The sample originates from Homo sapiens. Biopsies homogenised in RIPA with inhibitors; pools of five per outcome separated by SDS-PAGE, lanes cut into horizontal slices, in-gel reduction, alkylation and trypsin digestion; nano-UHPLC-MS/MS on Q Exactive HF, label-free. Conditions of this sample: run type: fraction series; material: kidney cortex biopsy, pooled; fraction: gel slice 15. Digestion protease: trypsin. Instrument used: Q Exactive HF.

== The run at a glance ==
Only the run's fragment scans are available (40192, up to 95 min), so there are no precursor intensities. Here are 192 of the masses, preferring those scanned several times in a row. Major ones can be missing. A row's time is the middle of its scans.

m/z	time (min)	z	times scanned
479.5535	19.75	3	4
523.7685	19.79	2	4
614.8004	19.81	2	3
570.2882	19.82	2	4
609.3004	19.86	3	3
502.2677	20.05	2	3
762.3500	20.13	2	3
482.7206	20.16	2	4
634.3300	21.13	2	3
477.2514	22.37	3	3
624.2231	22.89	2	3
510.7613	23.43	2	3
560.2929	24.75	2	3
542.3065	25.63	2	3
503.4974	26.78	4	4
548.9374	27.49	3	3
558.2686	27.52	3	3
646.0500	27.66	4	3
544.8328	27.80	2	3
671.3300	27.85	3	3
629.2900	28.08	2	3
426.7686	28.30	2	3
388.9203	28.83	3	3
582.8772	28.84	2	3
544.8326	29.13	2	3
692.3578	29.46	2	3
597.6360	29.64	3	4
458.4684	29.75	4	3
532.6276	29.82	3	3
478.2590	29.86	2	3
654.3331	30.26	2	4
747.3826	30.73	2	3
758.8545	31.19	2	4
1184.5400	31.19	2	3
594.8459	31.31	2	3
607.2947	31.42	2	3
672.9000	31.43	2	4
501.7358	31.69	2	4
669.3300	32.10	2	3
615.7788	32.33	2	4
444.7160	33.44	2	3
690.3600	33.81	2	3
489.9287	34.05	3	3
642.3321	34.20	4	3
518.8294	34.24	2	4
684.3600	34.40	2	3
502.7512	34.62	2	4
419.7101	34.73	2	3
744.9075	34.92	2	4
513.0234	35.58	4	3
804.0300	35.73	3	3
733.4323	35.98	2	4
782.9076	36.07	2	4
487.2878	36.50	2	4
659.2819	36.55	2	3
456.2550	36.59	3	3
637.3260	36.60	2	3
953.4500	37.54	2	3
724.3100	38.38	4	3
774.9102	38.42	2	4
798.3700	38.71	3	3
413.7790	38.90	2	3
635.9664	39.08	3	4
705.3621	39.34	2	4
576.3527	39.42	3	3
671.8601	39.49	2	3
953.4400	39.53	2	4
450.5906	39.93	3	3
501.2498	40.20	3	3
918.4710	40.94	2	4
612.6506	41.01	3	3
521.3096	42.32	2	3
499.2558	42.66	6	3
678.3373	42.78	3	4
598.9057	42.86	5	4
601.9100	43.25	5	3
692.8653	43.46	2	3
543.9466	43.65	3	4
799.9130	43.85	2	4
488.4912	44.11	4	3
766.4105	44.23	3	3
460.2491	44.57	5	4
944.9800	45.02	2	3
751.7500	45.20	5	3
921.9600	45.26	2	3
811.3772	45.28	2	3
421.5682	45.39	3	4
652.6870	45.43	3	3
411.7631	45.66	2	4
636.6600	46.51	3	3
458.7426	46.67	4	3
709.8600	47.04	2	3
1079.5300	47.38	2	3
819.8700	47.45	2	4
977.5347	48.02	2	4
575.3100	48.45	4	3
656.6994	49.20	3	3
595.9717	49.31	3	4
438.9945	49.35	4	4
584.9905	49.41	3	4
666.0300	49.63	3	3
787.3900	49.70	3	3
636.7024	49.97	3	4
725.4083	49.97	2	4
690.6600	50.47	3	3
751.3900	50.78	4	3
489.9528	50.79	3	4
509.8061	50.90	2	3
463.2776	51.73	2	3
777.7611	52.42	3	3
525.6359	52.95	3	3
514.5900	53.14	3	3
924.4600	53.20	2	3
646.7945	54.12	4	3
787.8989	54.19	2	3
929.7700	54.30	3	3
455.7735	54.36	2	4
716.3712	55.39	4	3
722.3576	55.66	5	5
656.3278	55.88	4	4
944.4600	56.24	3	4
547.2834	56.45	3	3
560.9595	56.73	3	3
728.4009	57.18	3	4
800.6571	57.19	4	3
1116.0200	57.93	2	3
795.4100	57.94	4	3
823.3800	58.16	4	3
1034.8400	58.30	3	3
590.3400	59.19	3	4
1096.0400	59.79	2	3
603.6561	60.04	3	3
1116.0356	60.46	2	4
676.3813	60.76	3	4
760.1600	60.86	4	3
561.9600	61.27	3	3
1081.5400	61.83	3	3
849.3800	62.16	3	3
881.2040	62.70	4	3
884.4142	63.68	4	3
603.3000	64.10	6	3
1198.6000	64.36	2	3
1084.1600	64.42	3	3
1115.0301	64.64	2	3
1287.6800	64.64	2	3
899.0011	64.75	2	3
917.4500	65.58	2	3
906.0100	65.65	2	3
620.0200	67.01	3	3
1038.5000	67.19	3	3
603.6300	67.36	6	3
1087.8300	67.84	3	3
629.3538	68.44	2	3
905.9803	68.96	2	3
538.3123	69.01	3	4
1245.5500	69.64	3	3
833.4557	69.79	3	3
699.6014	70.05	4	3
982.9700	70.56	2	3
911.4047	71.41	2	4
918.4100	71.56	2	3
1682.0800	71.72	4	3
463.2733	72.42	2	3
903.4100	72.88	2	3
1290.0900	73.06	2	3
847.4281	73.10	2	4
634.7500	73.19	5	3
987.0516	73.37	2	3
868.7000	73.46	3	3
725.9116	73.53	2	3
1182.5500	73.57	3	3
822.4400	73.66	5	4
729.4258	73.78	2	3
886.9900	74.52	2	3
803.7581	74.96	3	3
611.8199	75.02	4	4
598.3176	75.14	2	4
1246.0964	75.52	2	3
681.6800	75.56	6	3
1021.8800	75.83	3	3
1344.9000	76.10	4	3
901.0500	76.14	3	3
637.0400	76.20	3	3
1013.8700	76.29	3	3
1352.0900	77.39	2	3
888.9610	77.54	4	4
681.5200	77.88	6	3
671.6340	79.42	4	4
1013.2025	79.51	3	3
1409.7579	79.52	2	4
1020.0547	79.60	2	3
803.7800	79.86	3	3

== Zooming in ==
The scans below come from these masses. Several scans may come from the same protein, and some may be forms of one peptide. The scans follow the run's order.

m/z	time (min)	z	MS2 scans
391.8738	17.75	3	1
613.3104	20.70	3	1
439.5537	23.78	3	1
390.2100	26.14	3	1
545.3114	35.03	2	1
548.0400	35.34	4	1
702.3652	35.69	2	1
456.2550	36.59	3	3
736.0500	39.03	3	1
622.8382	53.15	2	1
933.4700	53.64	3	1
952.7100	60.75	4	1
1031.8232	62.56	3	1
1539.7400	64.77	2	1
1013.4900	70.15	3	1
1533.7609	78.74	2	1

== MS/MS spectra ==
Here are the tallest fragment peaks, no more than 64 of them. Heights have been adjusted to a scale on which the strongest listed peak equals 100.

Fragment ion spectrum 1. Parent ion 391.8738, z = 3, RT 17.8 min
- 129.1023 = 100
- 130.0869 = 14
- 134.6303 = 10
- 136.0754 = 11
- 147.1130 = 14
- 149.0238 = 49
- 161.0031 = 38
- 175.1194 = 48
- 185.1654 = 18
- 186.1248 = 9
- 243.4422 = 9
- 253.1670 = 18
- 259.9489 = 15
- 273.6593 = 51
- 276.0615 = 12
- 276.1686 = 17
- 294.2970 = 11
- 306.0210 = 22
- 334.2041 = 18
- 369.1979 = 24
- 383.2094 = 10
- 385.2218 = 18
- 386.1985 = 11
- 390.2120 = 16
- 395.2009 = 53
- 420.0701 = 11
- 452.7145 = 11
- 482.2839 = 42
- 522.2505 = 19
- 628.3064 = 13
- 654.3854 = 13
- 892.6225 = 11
Rank 1: IRDQDRNTR, 0.99
From: Isoform B of SWI/SNF-related matrix-associated actin-dependent regulator of chromatin subfamily B member 1 (SMARCB1, Q12824-2) (or a close relative)
Assigned peaks: y1 = 175.1194; b2-17 = 253.1670; y4^2 = 273.6593; y2 = 276.1686; b3 = 385.2218; parent-17^3 = 386.1985; y3 = 390.2120; y6^2 = 395.2009; y7^2 = 452.7145; y8-17^2 = 522.2505; b5 = 628.3064

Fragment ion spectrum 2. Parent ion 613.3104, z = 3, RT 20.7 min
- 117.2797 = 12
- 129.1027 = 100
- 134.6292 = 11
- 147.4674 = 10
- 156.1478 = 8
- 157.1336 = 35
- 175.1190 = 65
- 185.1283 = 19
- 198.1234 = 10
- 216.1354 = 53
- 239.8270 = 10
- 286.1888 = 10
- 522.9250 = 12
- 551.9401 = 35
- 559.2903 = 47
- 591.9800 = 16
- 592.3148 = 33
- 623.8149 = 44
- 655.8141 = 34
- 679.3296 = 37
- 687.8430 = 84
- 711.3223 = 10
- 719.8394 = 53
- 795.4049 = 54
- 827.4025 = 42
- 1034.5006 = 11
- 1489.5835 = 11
Rank 1: no reliable match

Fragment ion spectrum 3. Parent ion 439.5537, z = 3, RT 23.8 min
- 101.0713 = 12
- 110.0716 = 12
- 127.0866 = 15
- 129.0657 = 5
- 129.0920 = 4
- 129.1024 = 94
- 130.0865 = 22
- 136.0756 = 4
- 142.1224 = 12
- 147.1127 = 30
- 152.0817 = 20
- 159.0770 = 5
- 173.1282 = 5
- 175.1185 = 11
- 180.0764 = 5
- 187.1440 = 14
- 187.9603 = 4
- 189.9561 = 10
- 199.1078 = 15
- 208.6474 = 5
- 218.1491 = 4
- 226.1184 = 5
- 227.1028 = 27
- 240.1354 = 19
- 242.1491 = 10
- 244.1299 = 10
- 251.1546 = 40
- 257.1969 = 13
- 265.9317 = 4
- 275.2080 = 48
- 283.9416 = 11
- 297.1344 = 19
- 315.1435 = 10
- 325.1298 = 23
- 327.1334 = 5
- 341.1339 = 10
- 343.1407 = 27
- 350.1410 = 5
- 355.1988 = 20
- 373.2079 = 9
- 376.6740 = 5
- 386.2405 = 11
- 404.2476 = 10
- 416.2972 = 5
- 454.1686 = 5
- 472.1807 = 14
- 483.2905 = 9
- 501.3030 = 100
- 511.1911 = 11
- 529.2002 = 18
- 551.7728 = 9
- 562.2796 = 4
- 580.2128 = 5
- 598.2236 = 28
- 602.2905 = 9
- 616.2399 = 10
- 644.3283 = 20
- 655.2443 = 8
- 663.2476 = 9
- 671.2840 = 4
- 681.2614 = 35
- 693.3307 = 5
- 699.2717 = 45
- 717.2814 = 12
Rank 1: [Acetyl]-HYEGSTVPEKK, 0.90
From: Haptoglobin (HP, P00738)
Assigned peaks: H immonium = 110.0716; y1-18 = 129.1024; y1-17 = 130.0865; Y immonium = 136.0756; y1 = 147.1127; a1 = 152.0817; b1 = 180.0764; PE-28 internal = 199.1078; PE internal = 227.1028; y4-18^2 = 242.1491; y4^2 = 251.1546; y2-18 = 257.1969; y2 = 275.2080; a2 = 315.1435; b2-18 = 325.1298; b2 = 343.1407; b6-18^2 = 350.1410; PEK internal = 355.1988; y3-18 = 386.2405; y3 = 404.2476; b3-18 = 454.1686; b3 = 472.1807; y4-18 = 483.2905; y4 = 501.3030; b4-18 = 511.1911; b4 = 529.2002; b5-18 = 598.2236; b5 = 616.2399; b6-18 = 699.2717; b6 = 717.2814

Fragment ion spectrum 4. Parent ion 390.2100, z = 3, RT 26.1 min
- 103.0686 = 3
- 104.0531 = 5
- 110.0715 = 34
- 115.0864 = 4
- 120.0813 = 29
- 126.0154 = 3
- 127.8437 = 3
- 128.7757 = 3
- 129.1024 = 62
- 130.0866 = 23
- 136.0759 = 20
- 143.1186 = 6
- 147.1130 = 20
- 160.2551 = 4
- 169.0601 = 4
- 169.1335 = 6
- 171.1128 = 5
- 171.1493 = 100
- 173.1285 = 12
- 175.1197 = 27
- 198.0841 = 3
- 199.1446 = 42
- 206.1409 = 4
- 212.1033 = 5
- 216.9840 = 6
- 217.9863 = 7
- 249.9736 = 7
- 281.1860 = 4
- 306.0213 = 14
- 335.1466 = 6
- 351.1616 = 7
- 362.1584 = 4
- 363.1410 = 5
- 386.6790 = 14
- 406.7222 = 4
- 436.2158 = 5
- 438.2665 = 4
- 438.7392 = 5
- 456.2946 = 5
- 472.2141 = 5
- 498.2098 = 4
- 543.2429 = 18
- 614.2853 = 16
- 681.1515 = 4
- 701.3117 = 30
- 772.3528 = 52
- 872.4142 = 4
Rank 1: VVVVASAAHC[Carbamidomethyl]R, 0.90
From: Dehydrogenase/reductase SDR family member 13 (DHRS13, Q6UX07)
Assigned peaks: H immonium = 110.0715; VA-28 internal = 143.1186; VA internal = 171.1128; a2 = 171.1493; y1 = 175.1197; b2 = 199.1446; y2 = 335.1466; y6^2 = 351.1616; y7^2 = 386.6790; y8^2 = 436.2158; y3 = 472.2141; y4 = 543.2429; y5 = 614.2853; y6 = 701.3117; y7 = 772.3528

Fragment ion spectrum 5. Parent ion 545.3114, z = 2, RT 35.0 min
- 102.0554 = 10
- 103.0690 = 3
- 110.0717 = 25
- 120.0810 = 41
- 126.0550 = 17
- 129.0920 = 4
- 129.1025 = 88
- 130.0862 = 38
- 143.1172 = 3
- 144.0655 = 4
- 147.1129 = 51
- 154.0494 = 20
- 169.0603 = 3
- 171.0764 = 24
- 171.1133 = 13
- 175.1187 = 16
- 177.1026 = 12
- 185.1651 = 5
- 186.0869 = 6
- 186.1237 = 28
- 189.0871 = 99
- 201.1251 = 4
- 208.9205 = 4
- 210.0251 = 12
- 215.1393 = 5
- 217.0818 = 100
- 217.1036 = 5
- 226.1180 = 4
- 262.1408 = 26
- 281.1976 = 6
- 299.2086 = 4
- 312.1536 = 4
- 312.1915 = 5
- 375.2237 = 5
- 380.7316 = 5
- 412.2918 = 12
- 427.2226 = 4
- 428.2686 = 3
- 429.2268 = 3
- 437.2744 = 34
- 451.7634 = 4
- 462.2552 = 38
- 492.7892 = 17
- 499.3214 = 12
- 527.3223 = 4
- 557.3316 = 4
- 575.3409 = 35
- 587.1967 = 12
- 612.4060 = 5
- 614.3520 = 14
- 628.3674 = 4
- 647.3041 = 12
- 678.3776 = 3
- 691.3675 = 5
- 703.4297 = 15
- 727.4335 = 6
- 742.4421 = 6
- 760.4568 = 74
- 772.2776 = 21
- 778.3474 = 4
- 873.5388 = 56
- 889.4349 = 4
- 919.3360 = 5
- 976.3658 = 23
Rank 1: SELGKLSLDK, 0.99
From: Stomatin-like protein 2, mitochondrial (STOML2, Q9UJZ1)
Assigned peaks: E immonium = 102.0554; y1-18 = 129.1025; y1-17 = 130.0862; LG-28 internal = 143.1172; y1 = 147.1129; LG internal = 171.1133; GK internal = 186.1237; a2 = 189.0871; LS internal = 201.1251; b2 = 217.0818; y2 = 262.1408; LGK internal = 299.2086; b3-18 = 312.1536; y3 = 375.2237; y7^2 = 380.7316; LGKL internal = 412.2918; y8-18^2 = 428.2686; y8^2 = 437.2744; y4 = 462.2552; y9-18^2 = 492.7892; y5-18 = 557.3316; y5 = 575.3409; b6 = 628.3674; y6 = 703.4297; y7-18 = 742.4421; y7 = 760.4568; y8 = 873.5388

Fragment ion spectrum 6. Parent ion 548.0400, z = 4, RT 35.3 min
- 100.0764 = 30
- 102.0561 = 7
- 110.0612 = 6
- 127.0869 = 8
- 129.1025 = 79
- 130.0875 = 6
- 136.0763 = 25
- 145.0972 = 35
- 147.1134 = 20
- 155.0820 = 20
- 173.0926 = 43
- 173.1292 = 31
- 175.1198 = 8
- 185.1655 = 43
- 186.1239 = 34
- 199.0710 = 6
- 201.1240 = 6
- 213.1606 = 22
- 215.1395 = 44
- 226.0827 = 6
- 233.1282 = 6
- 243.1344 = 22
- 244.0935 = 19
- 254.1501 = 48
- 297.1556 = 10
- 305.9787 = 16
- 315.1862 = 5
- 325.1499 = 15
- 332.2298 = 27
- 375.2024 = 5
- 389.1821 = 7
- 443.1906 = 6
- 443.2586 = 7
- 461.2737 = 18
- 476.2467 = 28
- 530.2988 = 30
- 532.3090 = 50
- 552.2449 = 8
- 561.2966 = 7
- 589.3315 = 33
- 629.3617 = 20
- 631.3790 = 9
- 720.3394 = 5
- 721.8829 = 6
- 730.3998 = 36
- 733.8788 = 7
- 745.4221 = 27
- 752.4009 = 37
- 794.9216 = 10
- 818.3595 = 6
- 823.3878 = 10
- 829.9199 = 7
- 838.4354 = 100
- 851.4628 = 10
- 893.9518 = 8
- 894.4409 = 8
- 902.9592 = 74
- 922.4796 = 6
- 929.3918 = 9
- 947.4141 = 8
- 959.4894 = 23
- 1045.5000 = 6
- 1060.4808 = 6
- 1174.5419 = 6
Rank 1: ATVLESEGTRESAINVAEGKK, 0.99
From: Stomatin-like protein 2, mitochondrial (STOML2, Q9UJZ1)
Assigned peaks: E immonium = 102.0561; y1-18 = 129.1025; y1-17 = 130.0875; a2 = 145.0972; y1 = 147.1134; b2-18 = 155.0820; b2 = 173.0926; TV-28 internal = 173.1292; VL-28 internal = 185.1655; GK internal = 186.1239; TV internal = 201.1240; VL internal = 213.1606; LE-28 internal = 215.1395; LE internal = 243.1344; b3-18 = 254.1501; y3 = 332.2298; y4-18 = 443.2586; y4 = 461.2737; y5 = 532.3090; y6 = 631.3790; y14-17^2 = 721.8829; y14^2 = 730.3998; y7 = 745.4221; y15^2 = 794.9216; y16-17^2 = 829.9199; y16^2 = 838.4354; y17-18^2 = 893.9518; y17-17^2 = 894.4409; y17^2 = 902.9592

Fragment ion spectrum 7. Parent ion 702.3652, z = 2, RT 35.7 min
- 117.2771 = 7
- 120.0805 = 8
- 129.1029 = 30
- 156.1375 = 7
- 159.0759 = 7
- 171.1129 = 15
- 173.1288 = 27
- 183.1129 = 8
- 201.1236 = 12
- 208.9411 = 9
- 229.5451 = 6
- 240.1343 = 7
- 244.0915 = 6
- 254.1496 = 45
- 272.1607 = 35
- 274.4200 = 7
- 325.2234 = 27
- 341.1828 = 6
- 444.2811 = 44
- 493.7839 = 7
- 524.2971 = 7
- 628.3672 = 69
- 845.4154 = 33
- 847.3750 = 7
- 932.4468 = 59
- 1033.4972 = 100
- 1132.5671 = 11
Rank 1: IGTVTSGC[Carbamidomethyl]PSPSLK, 0.99
From: Aminomethyltransferase, mitochondrial (AMT, P48728)
Assigned peaks: y1-18 = 129.1029; GT internal = 159.0759; b2 = 171.1129; TV-28 internal = 173.1288; TV-18 internal = 183.1129; TV internal = 201.1236; b3-18 = 254.1496; b3 = 272.1607; y4 = 444.2811; y6 = 628.3672; y8 = 845.4154; y9 = 932.4468; y10 = 1033.4972; y11 = 1132.5671

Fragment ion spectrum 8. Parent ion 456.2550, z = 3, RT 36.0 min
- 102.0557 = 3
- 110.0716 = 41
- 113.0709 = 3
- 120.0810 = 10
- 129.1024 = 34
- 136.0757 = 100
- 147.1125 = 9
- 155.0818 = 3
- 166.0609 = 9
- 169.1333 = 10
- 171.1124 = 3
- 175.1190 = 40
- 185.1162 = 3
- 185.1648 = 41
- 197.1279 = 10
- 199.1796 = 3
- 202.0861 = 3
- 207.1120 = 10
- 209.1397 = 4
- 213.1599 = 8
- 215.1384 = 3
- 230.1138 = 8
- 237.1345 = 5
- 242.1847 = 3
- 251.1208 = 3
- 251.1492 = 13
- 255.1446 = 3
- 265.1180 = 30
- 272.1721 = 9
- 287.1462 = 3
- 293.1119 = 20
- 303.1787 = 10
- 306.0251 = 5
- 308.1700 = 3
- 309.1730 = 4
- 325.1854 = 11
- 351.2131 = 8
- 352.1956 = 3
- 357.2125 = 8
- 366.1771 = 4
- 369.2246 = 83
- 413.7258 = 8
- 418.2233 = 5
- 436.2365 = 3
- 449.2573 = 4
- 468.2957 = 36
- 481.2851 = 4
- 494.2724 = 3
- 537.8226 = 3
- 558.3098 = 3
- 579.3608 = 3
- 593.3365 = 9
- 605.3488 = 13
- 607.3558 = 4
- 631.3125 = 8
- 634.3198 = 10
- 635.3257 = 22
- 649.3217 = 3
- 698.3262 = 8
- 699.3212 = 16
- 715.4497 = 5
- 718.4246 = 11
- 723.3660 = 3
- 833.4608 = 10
Rank 1: YEIKDIHVPPR, 0.99
From: Stomatin-like protein 2, mitochondrial (STOML2, Q9UJZ1)
Assigned peaks: E immonium = 102.0557; H immonium = 110.0716; Y immonium = 136.0757; VP-28 internal = 169.1333; y1 = 175.1190; y3^2 = 185.1162; VP internal = 197.1279; HV-28 internal = 209.1397; HV internal = 237.1345; IK internal = 242.1847; IH internal = 251.1492; y2-17 = 255.1446; a2 = 265.1180; y2 = 272.1721; b2 = 293.1119; y5^2 = 303.1787; y6-17^2 = 351.2131; y3-17 = 352.1956; IKD internal = 357.2125; DIH internal = 366.1771; y3 = 369.2246; y4 = 468.2957; y8^2 = 481.2851; KDIH internal = 494.2724; y9^2 = 537.8226; y10-18^2 = 593.3365; y5 = 605.3488; b5-18 = 631.3125; b5 = 649.3217; y6 = 718.4246; y7 = 833.4608

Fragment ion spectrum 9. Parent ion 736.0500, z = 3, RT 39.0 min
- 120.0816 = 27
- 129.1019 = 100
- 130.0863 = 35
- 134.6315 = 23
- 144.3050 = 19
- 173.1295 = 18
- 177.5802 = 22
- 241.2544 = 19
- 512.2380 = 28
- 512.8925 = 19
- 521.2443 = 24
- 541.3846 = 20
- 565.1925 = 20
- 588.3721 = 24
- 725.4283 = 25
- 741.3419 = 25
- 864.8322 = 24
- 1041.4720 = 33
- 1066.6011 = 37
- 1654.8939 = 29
Rank 1: QIMRPDDANVAGNVHGGTILK, 0.60; alternatively something else, 0.40
From: a variant or close relative of Cytosolic acyl coenzyme A thioester hydrolase (ACOT7, O00154), if the peptide is right
Assigned peaks: y1-18 = 129.1019; y1-17 = 130.0863; b9-18^2 = 512.2380; b9^2 = 521.2443; y6 = 588.3721; y7 = 725.4283; b9 = 1041.4720; y11 = 1066.6011

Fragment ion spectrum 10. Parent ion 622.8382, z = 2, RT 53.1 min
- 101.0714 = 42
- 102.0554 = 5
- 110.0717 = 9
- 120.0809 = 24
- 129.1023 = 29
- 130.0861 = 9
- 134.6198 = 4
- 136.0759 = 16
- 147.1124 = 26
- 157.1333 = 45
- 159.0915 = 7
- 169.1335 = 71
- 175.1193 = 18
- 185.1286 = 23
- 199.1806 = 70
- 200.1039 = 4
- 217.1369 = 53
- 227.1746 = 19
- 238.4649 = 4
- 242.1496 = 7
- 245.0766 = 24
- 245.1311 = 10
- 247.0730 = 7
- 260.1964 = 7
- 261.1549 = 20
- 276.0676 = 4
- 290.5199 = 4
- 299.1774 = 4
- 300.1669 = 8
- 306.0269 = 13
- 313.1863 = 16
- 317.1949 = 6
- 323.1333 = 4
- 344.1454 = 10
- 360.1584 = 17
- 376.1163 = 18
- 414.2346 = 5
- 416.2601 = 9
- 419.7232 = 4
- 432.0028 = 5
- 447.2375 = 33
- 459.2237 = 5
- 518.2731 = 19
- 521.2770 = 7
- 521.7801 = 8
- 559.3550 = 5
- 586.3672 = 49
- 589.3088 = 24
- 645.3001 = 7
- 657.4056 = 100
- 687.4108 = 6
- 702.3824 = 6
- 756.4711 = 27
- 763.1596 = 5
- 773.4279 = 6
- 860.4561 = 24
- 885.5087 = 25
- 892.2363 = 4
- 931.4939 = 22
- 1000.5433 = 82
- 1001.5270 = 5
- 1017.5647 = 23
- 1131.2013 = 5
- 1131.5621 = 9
Rank 1: LMDEVAGIVAAR, 0.99
From: Cytosolic acyl coenzyme A thioester hydrolase (ACOT7, O00154)
Assigned peaks: E immonium = 102.0554; y1 = 175.1193; a2 = 217.1369; AGI internal = 242.1496; b2 = 245.1311; y3-17 = 300.1669; y3 = 317.1949; DEV internal = 344.1454; b3 = 360.1584; MDE internal = 376.1163; y4 = 416.2601; y6 = 586.3672; y7 = 657.4056; y8 = 756.4711; y9 = 885.5087; y10 = 1000.5433

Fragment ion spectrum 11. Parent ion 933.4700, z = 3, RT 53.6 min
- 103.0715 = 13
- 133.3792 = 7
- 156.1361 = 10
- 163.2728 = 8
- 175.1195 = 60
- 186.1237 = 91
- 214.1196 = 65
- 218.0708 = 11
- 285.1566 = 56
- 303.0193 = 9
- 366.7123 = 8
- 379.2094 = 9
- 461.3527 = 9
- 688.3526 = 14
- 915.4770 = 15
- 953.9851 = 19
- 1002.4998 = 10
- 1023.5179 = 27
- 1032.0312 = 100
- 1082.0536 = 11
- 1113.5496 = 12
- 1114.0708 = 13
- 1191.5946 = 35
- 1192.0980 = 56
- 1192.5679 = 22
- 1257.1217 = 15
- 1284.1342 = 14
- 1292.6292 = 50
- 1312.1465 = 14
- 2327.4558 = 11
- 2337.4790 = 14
Rank 1: NVAMGYVPC[Carbamidomethyl]EYSRPGTMLLVEVRR at M+1, 0.60; alternatively something else, 0.40
From: Aminomethyltransferase, mitochondrial (AMT, P48728), if the peptide is right
Assigned peaks: y1 = 175.1195; a2 = 186.1237; b2 = 214.1196; b3 = 285.1566; y17-17^2 = 1023.5179; y17^2 = 1032.0312; y20^2 = 1191.5946; y20^2+i = 1192.0980; y21^2 = 1257.1217; y22-17^2 = 1284.1342; y22^2 = 1292.6292; b23^2 = 1312.1465

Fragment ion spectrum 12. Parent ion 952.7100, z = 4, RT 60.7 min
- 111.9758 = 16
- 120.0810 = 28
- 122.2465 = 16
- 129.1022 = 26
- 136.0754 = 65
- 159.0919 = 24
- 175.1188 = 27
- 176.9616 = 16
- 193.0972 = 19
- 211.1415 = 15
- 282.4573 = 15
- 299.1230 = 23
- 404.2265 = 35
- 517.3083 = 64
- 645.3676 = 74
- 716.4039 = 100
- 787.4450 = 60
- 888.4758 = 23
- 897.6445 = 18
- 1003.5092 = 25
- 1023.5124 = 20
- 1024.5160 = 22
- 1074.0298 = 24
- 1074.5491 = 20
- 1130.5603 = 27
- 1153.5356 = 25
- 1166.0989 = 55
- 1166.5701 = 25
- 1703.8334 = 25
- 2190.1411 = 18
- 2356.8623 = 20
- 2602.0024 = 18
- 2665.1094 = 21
Rank 1: GYDQSAYDGKDYIALNEDLRSWTAADTAAQITQR at M+1, 0.85; alternatively something else, 0.15
From: HLA class I histocompatibility antigen, C alpha chain (HLA-C, P10321)
Assigned peaks: Y immonium = 136.0754; W immonium = 159.0919; y1 = 175.1188; a2 = 193.0972; y3 = 404.2265; y4 = 517.3083; y5 = 645.3676; y6 = 716.4039; y7 = 787.4450; y8 = 888.4758; y9 = 1003.5092; y19^2 = 1074.0298; y10 = 1074.5491; y20^2 = 1130.5603; y21^2 = 1166.0989

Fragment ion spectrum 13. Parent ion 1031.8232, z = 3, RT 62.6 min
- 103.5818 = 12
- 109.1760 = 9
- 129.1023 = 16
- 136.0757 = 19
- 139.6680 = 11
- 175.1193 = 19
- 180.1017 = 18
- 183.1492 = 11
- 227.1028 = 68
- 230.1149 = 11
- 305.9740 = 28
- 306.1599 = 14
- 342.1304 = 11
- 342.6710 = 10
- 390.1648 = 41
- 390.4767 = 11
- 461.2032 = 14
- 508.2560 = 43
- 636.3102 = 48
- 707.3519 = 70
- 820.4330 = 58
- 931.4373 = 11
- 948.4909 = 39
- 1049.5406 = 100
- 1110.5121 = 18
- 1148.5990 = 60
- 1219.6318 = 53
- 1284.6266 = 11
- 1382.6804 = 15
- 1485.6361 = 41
Rank 1: IM[Oxidation]DPYKASYGVEDPEYAVTQLAQTTMR, 0.90
From: Stomatin-like protein 2, mitochondrial (STOML2, Q9UJZ1)
Assigned peaks: Y immonium = 136.0757; y1 = 175.1193; PE internal = 227.1028; TQ internal = 230.1149; y2 = 306.1599; EDP internal = 342.1304; PEY internal = 390.1648; PEYA internal = 461.2032; y4 = 508.2560; y5 = 636.3102; y6 = 707.3519; y7 = 820.4330; y8 = 948.4909; y9 = 1049.5406; y10 = 1148.5990; y11 = 1219.6318; b23-18^2 = 1284.6266; b13 = 1485.6361

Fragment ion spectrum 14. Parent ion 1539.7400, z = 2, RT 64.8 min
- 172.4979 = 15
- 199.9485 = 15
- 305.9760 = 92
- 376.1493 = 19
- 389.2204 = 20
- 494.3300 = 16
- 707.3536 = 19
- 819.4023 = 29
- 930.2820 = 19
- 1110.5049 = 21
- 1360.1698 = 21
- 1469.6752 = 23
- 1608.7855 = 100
Rank 1: IMDPYKASYGVEDPEYAVTQLAQTTMR at M+1, 0.60; alternatively something else, 0.40
From: Stomatin-like protein 2, mitochondrial (STOML2, Q9UJZ1), if the peptide is right
Assigned peaks: DPY internal = 376.1493; PYK internal = 389.2204; y6 = 707.3536; b7 = 819.4023; b13 = 1469.6752; y14 = 1608.7855

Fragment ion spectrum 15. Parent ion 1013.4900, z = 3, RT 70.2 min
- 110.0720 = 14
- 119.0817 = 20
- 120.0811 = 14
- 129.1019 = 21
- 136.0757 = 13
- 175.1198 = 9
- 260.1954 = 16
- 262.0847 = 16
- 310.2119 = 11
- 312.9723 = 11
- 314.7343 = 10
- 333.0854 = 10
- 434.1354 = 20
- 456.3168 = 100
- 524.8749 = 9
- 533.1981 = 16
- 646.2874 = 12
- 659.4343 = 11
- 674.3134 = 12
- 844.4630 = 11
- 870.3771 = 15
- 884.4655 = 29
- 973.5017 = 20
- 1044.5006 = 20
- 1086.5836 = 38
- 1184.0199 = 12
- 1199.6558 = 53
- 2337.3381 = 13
Rank 1: unassigned

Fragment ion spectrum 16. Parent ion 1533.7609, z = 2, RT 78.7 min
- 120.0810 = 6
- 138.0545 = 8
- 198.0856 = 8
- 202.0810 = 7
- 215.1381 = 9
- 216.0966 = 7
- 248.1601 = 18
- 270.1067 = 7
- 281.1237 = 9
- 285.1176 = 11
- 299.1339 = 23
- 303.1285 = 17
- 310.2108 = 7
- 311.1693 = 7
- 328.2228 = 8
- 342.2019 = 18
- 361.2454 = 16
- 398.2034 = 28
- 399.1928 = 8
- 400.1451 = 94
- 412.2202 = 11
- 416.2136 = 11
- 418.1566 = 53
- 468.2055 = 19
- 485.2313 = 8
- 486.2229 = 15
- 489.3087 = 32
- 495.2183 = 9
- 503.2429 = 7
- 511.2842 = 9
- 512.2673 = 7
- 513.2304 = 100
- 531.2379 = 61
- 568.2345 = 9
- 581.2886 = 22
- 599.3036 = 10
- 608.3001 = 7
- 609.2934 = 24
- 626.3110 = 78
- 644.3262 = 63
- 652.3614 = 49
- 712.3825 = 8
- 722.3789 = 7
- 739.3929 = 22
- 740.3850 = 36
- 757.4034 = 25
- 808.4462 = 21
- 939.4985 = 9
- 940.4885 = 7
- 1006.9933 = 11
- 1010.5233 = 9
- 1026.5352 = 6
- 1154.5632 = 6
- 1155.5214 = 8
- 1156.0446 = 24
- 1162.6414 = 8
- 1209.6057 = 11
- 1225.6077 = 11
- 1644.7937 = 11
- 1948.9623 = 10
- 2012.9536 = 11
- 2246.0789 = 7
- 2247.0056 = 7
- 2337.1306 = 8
Rank 1: DSNTILLPSNPGDVTSM[Oxidation]VAQAMGVYGALTK, 0.75; alternatively DSNTILLPSNPGDVTSMVAQAM[Oxidation]GVYGALTK, 0.15
From: Stomatin-like protein 2, mitochondrial (STOML2, Q9UJZ1)
Assigned peaks, assuming the first: NT-18 internal = 198.0856; SN internal = 202.0810; TI internal = 215.1381; NT internal = 216.0966; y2 = 248.1601; PGD internal = 270.1067; PSN-18 internal = 281.1237; SNT-18 internal = 285.1176; PSN internal = 299.1339; SNT internal = 303.1285; TIL-18 internal = 310.2108; TIL internal = 328.2228; y3 = 361.2454; b4-18 = 400.1451; LPSN internal = 412.2202; SNTI internal = 416.2136; b4 = 418.1566; y5 = 489.3087; a5 = 503.2429; b5-18 = 513.2304; b5 = 531.2379; PSNPGD internal = 568.2345; b6-18 = 626.3110; b6 = 644.3262; y6 = 652.3614; b7-18 = 739.3929; b7-17 = 740.3850; b7 = 757.4034; y8 = 808.4462; y9 = 939.4985; y10 = 1010.5233; b12 = 1209.6057

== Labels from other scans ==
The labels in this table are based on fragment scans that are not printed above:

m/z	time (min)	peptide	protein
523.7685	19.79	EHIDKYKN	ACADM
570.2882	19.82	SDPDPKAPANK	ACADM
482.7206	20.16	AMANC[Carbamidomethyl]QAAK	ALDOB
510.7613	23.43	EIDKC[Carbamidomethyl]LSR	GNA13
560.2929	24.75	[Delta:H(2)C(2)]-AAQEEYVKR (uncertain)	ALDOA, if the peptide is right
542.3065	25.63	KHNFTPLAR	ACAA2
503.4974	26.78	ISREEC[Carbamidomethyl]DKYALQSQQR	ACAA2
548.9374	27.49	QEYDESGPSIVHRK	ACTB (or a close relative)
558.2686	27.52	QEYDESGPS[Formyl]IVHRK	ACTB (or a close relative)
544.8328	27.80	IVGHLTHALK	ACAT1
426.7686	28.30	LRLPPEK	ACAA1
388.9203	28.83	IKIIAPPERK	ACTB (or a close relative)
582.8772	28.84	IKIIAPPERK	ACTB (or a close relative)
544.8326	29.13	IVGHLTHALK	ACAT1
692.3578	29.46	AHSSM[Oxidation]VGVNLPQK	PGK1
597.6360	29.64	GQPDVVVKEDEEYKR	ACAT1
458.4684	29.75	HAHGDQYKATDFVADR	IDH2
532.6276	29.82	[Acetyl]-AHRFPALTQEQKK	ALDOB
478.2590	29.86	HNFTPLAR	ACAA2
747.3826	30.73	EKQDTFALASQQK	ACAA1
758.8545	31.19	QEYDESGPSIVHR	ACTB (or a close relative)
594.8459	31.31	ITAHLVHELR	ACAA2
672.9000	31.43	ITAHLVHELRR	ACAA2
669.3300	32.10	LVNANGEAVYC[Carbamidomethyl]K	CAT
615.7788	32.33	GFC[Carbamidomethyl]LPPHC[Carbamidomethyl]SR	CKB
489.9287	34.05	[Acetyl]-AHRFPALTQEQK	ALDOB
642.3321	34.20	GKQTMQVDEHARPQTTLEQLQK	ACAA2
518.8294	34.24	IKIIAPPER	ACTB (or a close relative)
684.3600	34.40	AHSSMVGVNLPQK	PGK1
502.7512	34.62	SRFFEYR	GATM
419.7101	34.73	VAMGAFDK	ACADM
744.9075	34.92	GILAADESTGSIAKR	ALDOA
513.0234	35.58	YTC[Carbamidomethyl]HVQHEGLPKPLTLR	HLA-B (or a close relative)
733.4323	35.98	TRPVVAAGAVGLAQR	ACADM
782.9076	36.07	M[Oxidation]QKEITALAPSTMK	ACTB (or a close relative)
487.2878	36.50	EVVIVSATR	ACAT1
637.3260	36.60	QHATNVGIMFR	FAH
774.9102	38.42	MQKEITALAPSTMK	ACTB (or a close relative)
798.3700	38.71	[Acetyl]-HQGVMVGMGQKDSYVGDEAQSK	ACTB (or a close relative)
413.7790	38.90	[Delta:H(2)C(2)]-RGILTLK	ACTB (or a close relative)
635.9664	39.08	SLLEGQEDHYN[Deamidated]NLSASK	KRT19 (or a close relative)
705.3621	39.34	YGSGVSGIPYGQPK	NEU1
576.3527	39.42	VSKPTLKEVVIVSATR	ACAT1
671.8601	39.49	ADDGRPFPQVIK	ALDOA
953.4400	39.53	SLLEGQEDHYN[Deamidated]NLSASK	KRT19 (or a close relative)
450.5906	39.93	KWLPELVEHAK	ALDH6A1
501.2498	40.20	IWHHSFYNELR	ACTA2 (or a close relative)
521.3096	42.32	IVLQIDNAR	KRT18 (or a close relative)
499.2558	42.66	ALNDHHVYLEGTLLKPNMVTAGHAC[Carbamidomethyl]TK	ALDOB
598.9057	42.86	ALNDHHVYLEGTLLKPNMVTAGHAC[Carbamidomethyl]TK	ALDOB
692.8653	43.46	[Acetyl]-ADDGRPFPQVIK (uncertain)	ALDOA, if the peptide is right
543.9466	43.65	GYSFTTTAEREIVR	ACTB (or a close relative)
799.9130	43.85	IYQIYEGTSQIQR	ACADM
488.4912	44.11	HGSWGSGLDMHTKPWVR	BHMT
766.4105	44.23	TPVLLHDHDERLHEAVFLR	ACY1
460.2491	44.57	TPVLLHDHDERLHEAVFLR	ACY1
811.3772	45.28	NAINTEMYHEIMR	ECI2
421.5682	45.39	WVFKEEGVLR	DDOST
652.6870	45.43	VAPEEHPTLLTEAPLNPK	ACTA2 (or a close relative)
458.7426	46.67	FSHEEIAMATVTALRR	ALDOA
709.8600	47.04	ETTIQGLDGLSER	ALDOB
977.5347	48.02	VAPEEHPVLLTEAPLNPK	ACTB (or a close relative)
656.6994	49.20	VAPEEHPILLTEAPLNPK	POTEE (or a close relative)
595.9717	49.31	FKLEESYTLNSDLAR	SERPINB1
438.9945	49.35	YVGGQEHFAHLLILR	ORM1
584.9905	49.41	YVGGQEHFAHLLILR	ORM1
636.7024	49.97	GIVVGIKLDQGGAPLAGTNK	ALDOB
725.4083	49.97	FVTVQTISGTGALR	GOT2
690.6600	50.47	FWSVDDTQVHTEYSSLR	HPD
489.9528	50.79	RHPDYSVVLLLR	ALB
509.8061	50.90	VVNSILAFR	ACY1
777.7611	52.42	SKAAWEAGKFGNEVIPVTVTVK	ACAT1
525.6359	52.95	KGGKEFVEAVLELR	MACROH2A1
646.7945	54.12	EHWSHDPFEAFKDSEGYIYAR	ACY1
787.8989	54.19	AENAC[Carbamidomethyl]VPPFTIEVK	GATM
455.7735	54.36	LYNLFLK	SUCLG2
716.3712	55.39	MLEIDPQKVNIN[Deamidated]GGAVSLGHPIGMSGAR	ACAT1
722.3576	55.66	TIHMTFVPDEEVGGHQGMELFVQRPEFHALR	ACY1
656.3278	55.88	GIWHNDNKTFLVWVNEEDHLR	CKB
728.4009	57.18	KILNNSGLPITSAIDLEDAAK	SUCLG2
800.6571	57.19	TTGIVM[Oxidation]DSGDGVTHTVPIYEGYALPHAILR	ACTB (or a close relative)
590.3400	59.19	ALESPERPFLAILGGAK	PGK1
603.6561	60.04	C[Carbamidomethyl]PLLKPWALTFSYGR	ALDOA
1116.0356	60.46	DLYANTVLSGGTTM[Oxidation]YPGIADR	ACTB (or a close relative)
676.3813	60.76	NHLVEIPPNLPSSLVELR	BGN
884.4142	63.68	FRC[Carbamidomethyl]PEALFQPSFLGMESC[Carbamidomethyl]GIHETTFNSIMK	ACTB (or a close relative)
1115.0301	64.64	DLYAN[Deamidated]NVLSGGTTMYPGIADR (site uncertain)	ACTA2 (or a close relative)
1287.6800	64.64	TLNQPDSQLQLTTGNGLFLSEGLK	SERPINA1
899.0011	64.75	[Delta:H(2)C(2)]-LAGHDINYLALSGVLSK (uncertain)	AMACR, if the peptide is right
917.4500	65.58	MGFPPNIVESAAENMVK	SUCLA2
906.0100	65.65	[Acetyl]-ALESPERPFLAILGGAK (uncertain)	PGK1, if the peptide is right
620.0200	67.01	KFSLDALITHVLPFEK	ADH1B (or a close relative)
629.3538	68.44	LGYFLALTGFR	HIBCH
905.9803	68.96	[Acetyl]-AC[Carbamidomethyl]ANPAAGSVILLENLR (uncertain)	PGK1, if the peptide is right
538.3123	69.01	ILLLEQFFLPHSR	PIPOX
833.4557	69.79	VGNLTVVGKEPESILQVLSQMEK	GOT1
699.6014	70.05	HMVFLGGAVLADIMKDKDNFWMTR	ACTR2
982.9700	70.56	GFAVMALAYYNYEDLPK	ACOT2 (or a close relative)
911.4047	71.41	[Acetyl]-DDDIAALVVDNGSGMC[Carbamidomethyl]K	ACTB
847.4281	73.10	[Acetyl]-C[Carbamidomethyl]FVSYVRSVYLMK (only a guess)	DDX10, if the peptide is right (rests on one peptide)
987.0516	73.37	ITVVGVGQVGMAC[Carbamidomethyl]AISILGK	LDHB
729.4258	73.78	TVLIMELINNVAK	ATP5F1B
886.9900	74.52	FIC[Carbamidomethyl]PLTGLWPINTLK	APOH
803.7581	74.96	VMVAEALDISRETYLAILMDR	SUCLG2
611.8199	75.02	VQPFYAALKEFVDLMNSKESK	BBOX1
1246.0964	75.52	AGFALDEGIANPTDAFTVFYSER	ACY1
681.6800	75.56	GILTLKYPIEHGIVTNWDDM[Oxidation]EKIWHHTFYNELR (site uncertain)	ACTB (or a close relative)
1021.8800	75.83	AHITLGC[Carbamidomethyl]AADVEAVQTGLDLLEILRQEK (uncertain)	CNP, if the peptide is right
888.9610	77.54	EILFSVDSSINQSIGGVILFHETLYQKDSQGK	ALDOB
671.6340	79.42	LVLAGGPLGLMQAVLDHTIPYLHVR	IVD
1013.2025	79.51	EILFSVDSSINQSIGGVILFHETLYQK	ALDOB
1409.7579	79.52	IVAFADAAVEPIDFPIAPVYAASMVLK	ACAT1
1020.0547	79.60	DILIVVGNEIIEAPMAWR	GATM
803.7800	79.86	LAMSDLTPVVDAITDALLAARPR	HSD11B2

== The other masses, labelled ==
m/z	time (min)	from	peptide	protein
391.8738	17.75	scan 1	IRDQDRNTR	SMARCB1 (or a close relative)
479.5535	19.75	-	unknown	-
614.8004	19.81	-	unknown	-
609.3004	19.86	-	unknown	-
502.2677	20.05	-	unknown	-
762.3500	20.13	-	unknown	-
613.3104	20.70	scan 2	unknown	-
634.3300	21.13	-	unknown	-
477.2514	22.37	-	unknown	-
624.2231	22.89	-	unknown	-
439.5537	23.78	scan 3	[Acetyl]-HYEGSTVPEKK	HP
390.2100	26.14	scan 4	VVVVASAAHC[Carbamidomethyl]R	DHRS13
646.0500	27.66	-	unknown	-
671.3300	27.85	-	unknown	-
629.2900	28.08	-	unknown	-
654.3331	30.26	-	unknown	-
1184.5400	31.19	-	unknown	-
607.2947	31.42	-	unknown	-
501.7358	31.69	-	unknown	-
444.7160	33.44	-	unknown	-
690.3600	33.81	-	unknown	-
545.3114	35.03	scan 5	SELGKLSLDK	STOML2
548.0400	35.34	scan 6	ATVLESEGTRESAINVAEGKK	STOML2
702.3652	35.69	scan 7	IGTVTSGC[Carbamidomethyl]PSPSLK	AMT
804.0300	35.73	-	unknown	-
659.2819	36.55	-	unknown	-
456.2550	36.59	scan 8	YEIKDIHVPPR	STOML2
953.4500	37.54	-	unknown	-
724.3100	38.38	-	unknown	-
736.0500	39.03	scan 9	QIMRPDDANVAGNVHGGTILK (uncertain)	a variant or close relative of ACOT7, if the peptide is right
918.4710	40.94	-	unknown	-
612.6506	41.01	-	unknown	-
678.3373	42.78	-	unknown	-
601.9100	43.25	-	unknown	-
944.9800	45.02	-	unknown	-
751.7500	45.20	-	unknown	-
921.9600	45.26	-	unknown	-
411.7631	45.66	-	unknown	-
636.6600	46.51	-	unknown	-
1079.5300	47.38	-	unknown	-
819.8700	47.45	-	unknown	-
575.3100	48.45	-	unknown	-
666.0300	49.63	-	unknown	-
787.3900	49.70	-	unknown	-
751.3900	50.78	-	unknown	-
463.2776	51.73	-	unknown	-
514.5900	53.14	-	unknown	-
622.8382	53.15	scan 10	LMDEVAGIVAAR	ACOT7
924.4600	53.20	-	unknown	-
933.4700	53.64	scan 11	NVAMGYVPC[Carbamidomethyl]EYSRPGTMLLVEVRR at M+1 (uncertain)	AMT, if the peptide is right
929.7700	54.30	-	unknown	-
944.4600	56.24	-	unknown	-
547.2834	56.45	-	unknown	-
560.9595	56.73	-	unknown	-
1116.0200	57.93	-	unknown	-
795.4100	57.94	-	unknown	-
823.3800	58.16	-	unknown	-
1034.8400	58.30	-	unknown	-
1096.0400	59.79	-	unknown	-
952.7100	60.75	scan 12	GYDQSAYDGKDYIALNEDLRSWTAADTAAQITQR at M+1	HLA-C
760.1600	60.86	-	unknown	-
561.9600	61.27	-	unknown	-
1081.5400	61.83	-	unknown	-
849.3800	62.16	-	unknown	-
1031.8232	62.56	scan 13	IM[Oxidation]DPYKASYGVEDPEYAVTQLAQTTMR	STOML2
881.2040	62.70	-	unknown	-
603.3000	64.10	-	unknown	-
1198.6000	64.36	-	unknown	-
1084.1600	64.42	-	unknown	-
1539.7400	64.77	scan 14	IMDPYKASYGVEDPEYAVTQLAQTTMR at M+1 (uncertain)	STOML2, if the peptide is right
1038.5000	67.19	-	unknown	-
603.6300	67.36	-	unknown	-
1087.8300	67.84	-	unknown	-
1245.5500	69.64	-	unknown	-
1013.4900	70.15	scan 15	unknown	-
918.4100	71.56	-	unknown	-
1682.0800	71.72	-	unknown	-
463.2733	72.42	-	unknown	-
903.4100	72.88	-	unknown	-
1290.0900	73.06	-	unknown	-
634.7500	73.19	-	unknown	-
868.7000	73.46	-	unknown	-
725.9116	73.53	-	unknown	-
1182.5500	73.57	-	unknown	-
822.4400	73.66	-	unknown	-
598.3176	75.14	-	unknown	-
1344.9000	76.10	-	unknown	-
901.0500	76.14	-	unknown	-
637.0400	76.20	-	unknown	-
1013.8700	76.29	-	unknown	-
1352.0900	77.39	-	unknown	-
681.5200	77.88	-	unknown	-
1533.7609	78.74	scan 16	DSNTILLPSNPGDVTSM[Oxidation]VAQAMGVYGALTK (site uncertain)	STOML2

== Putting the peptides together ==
- Scans 5, 6, 8, 13 and 16: 5 peptides of Stomatin-like protein 2, mitochondrial (STOML2, Q9UJZ1). These scans cover residues 109-145, 175-185, 202-222 and 292-321 of its 356 residues. Scan 14 may belong here too.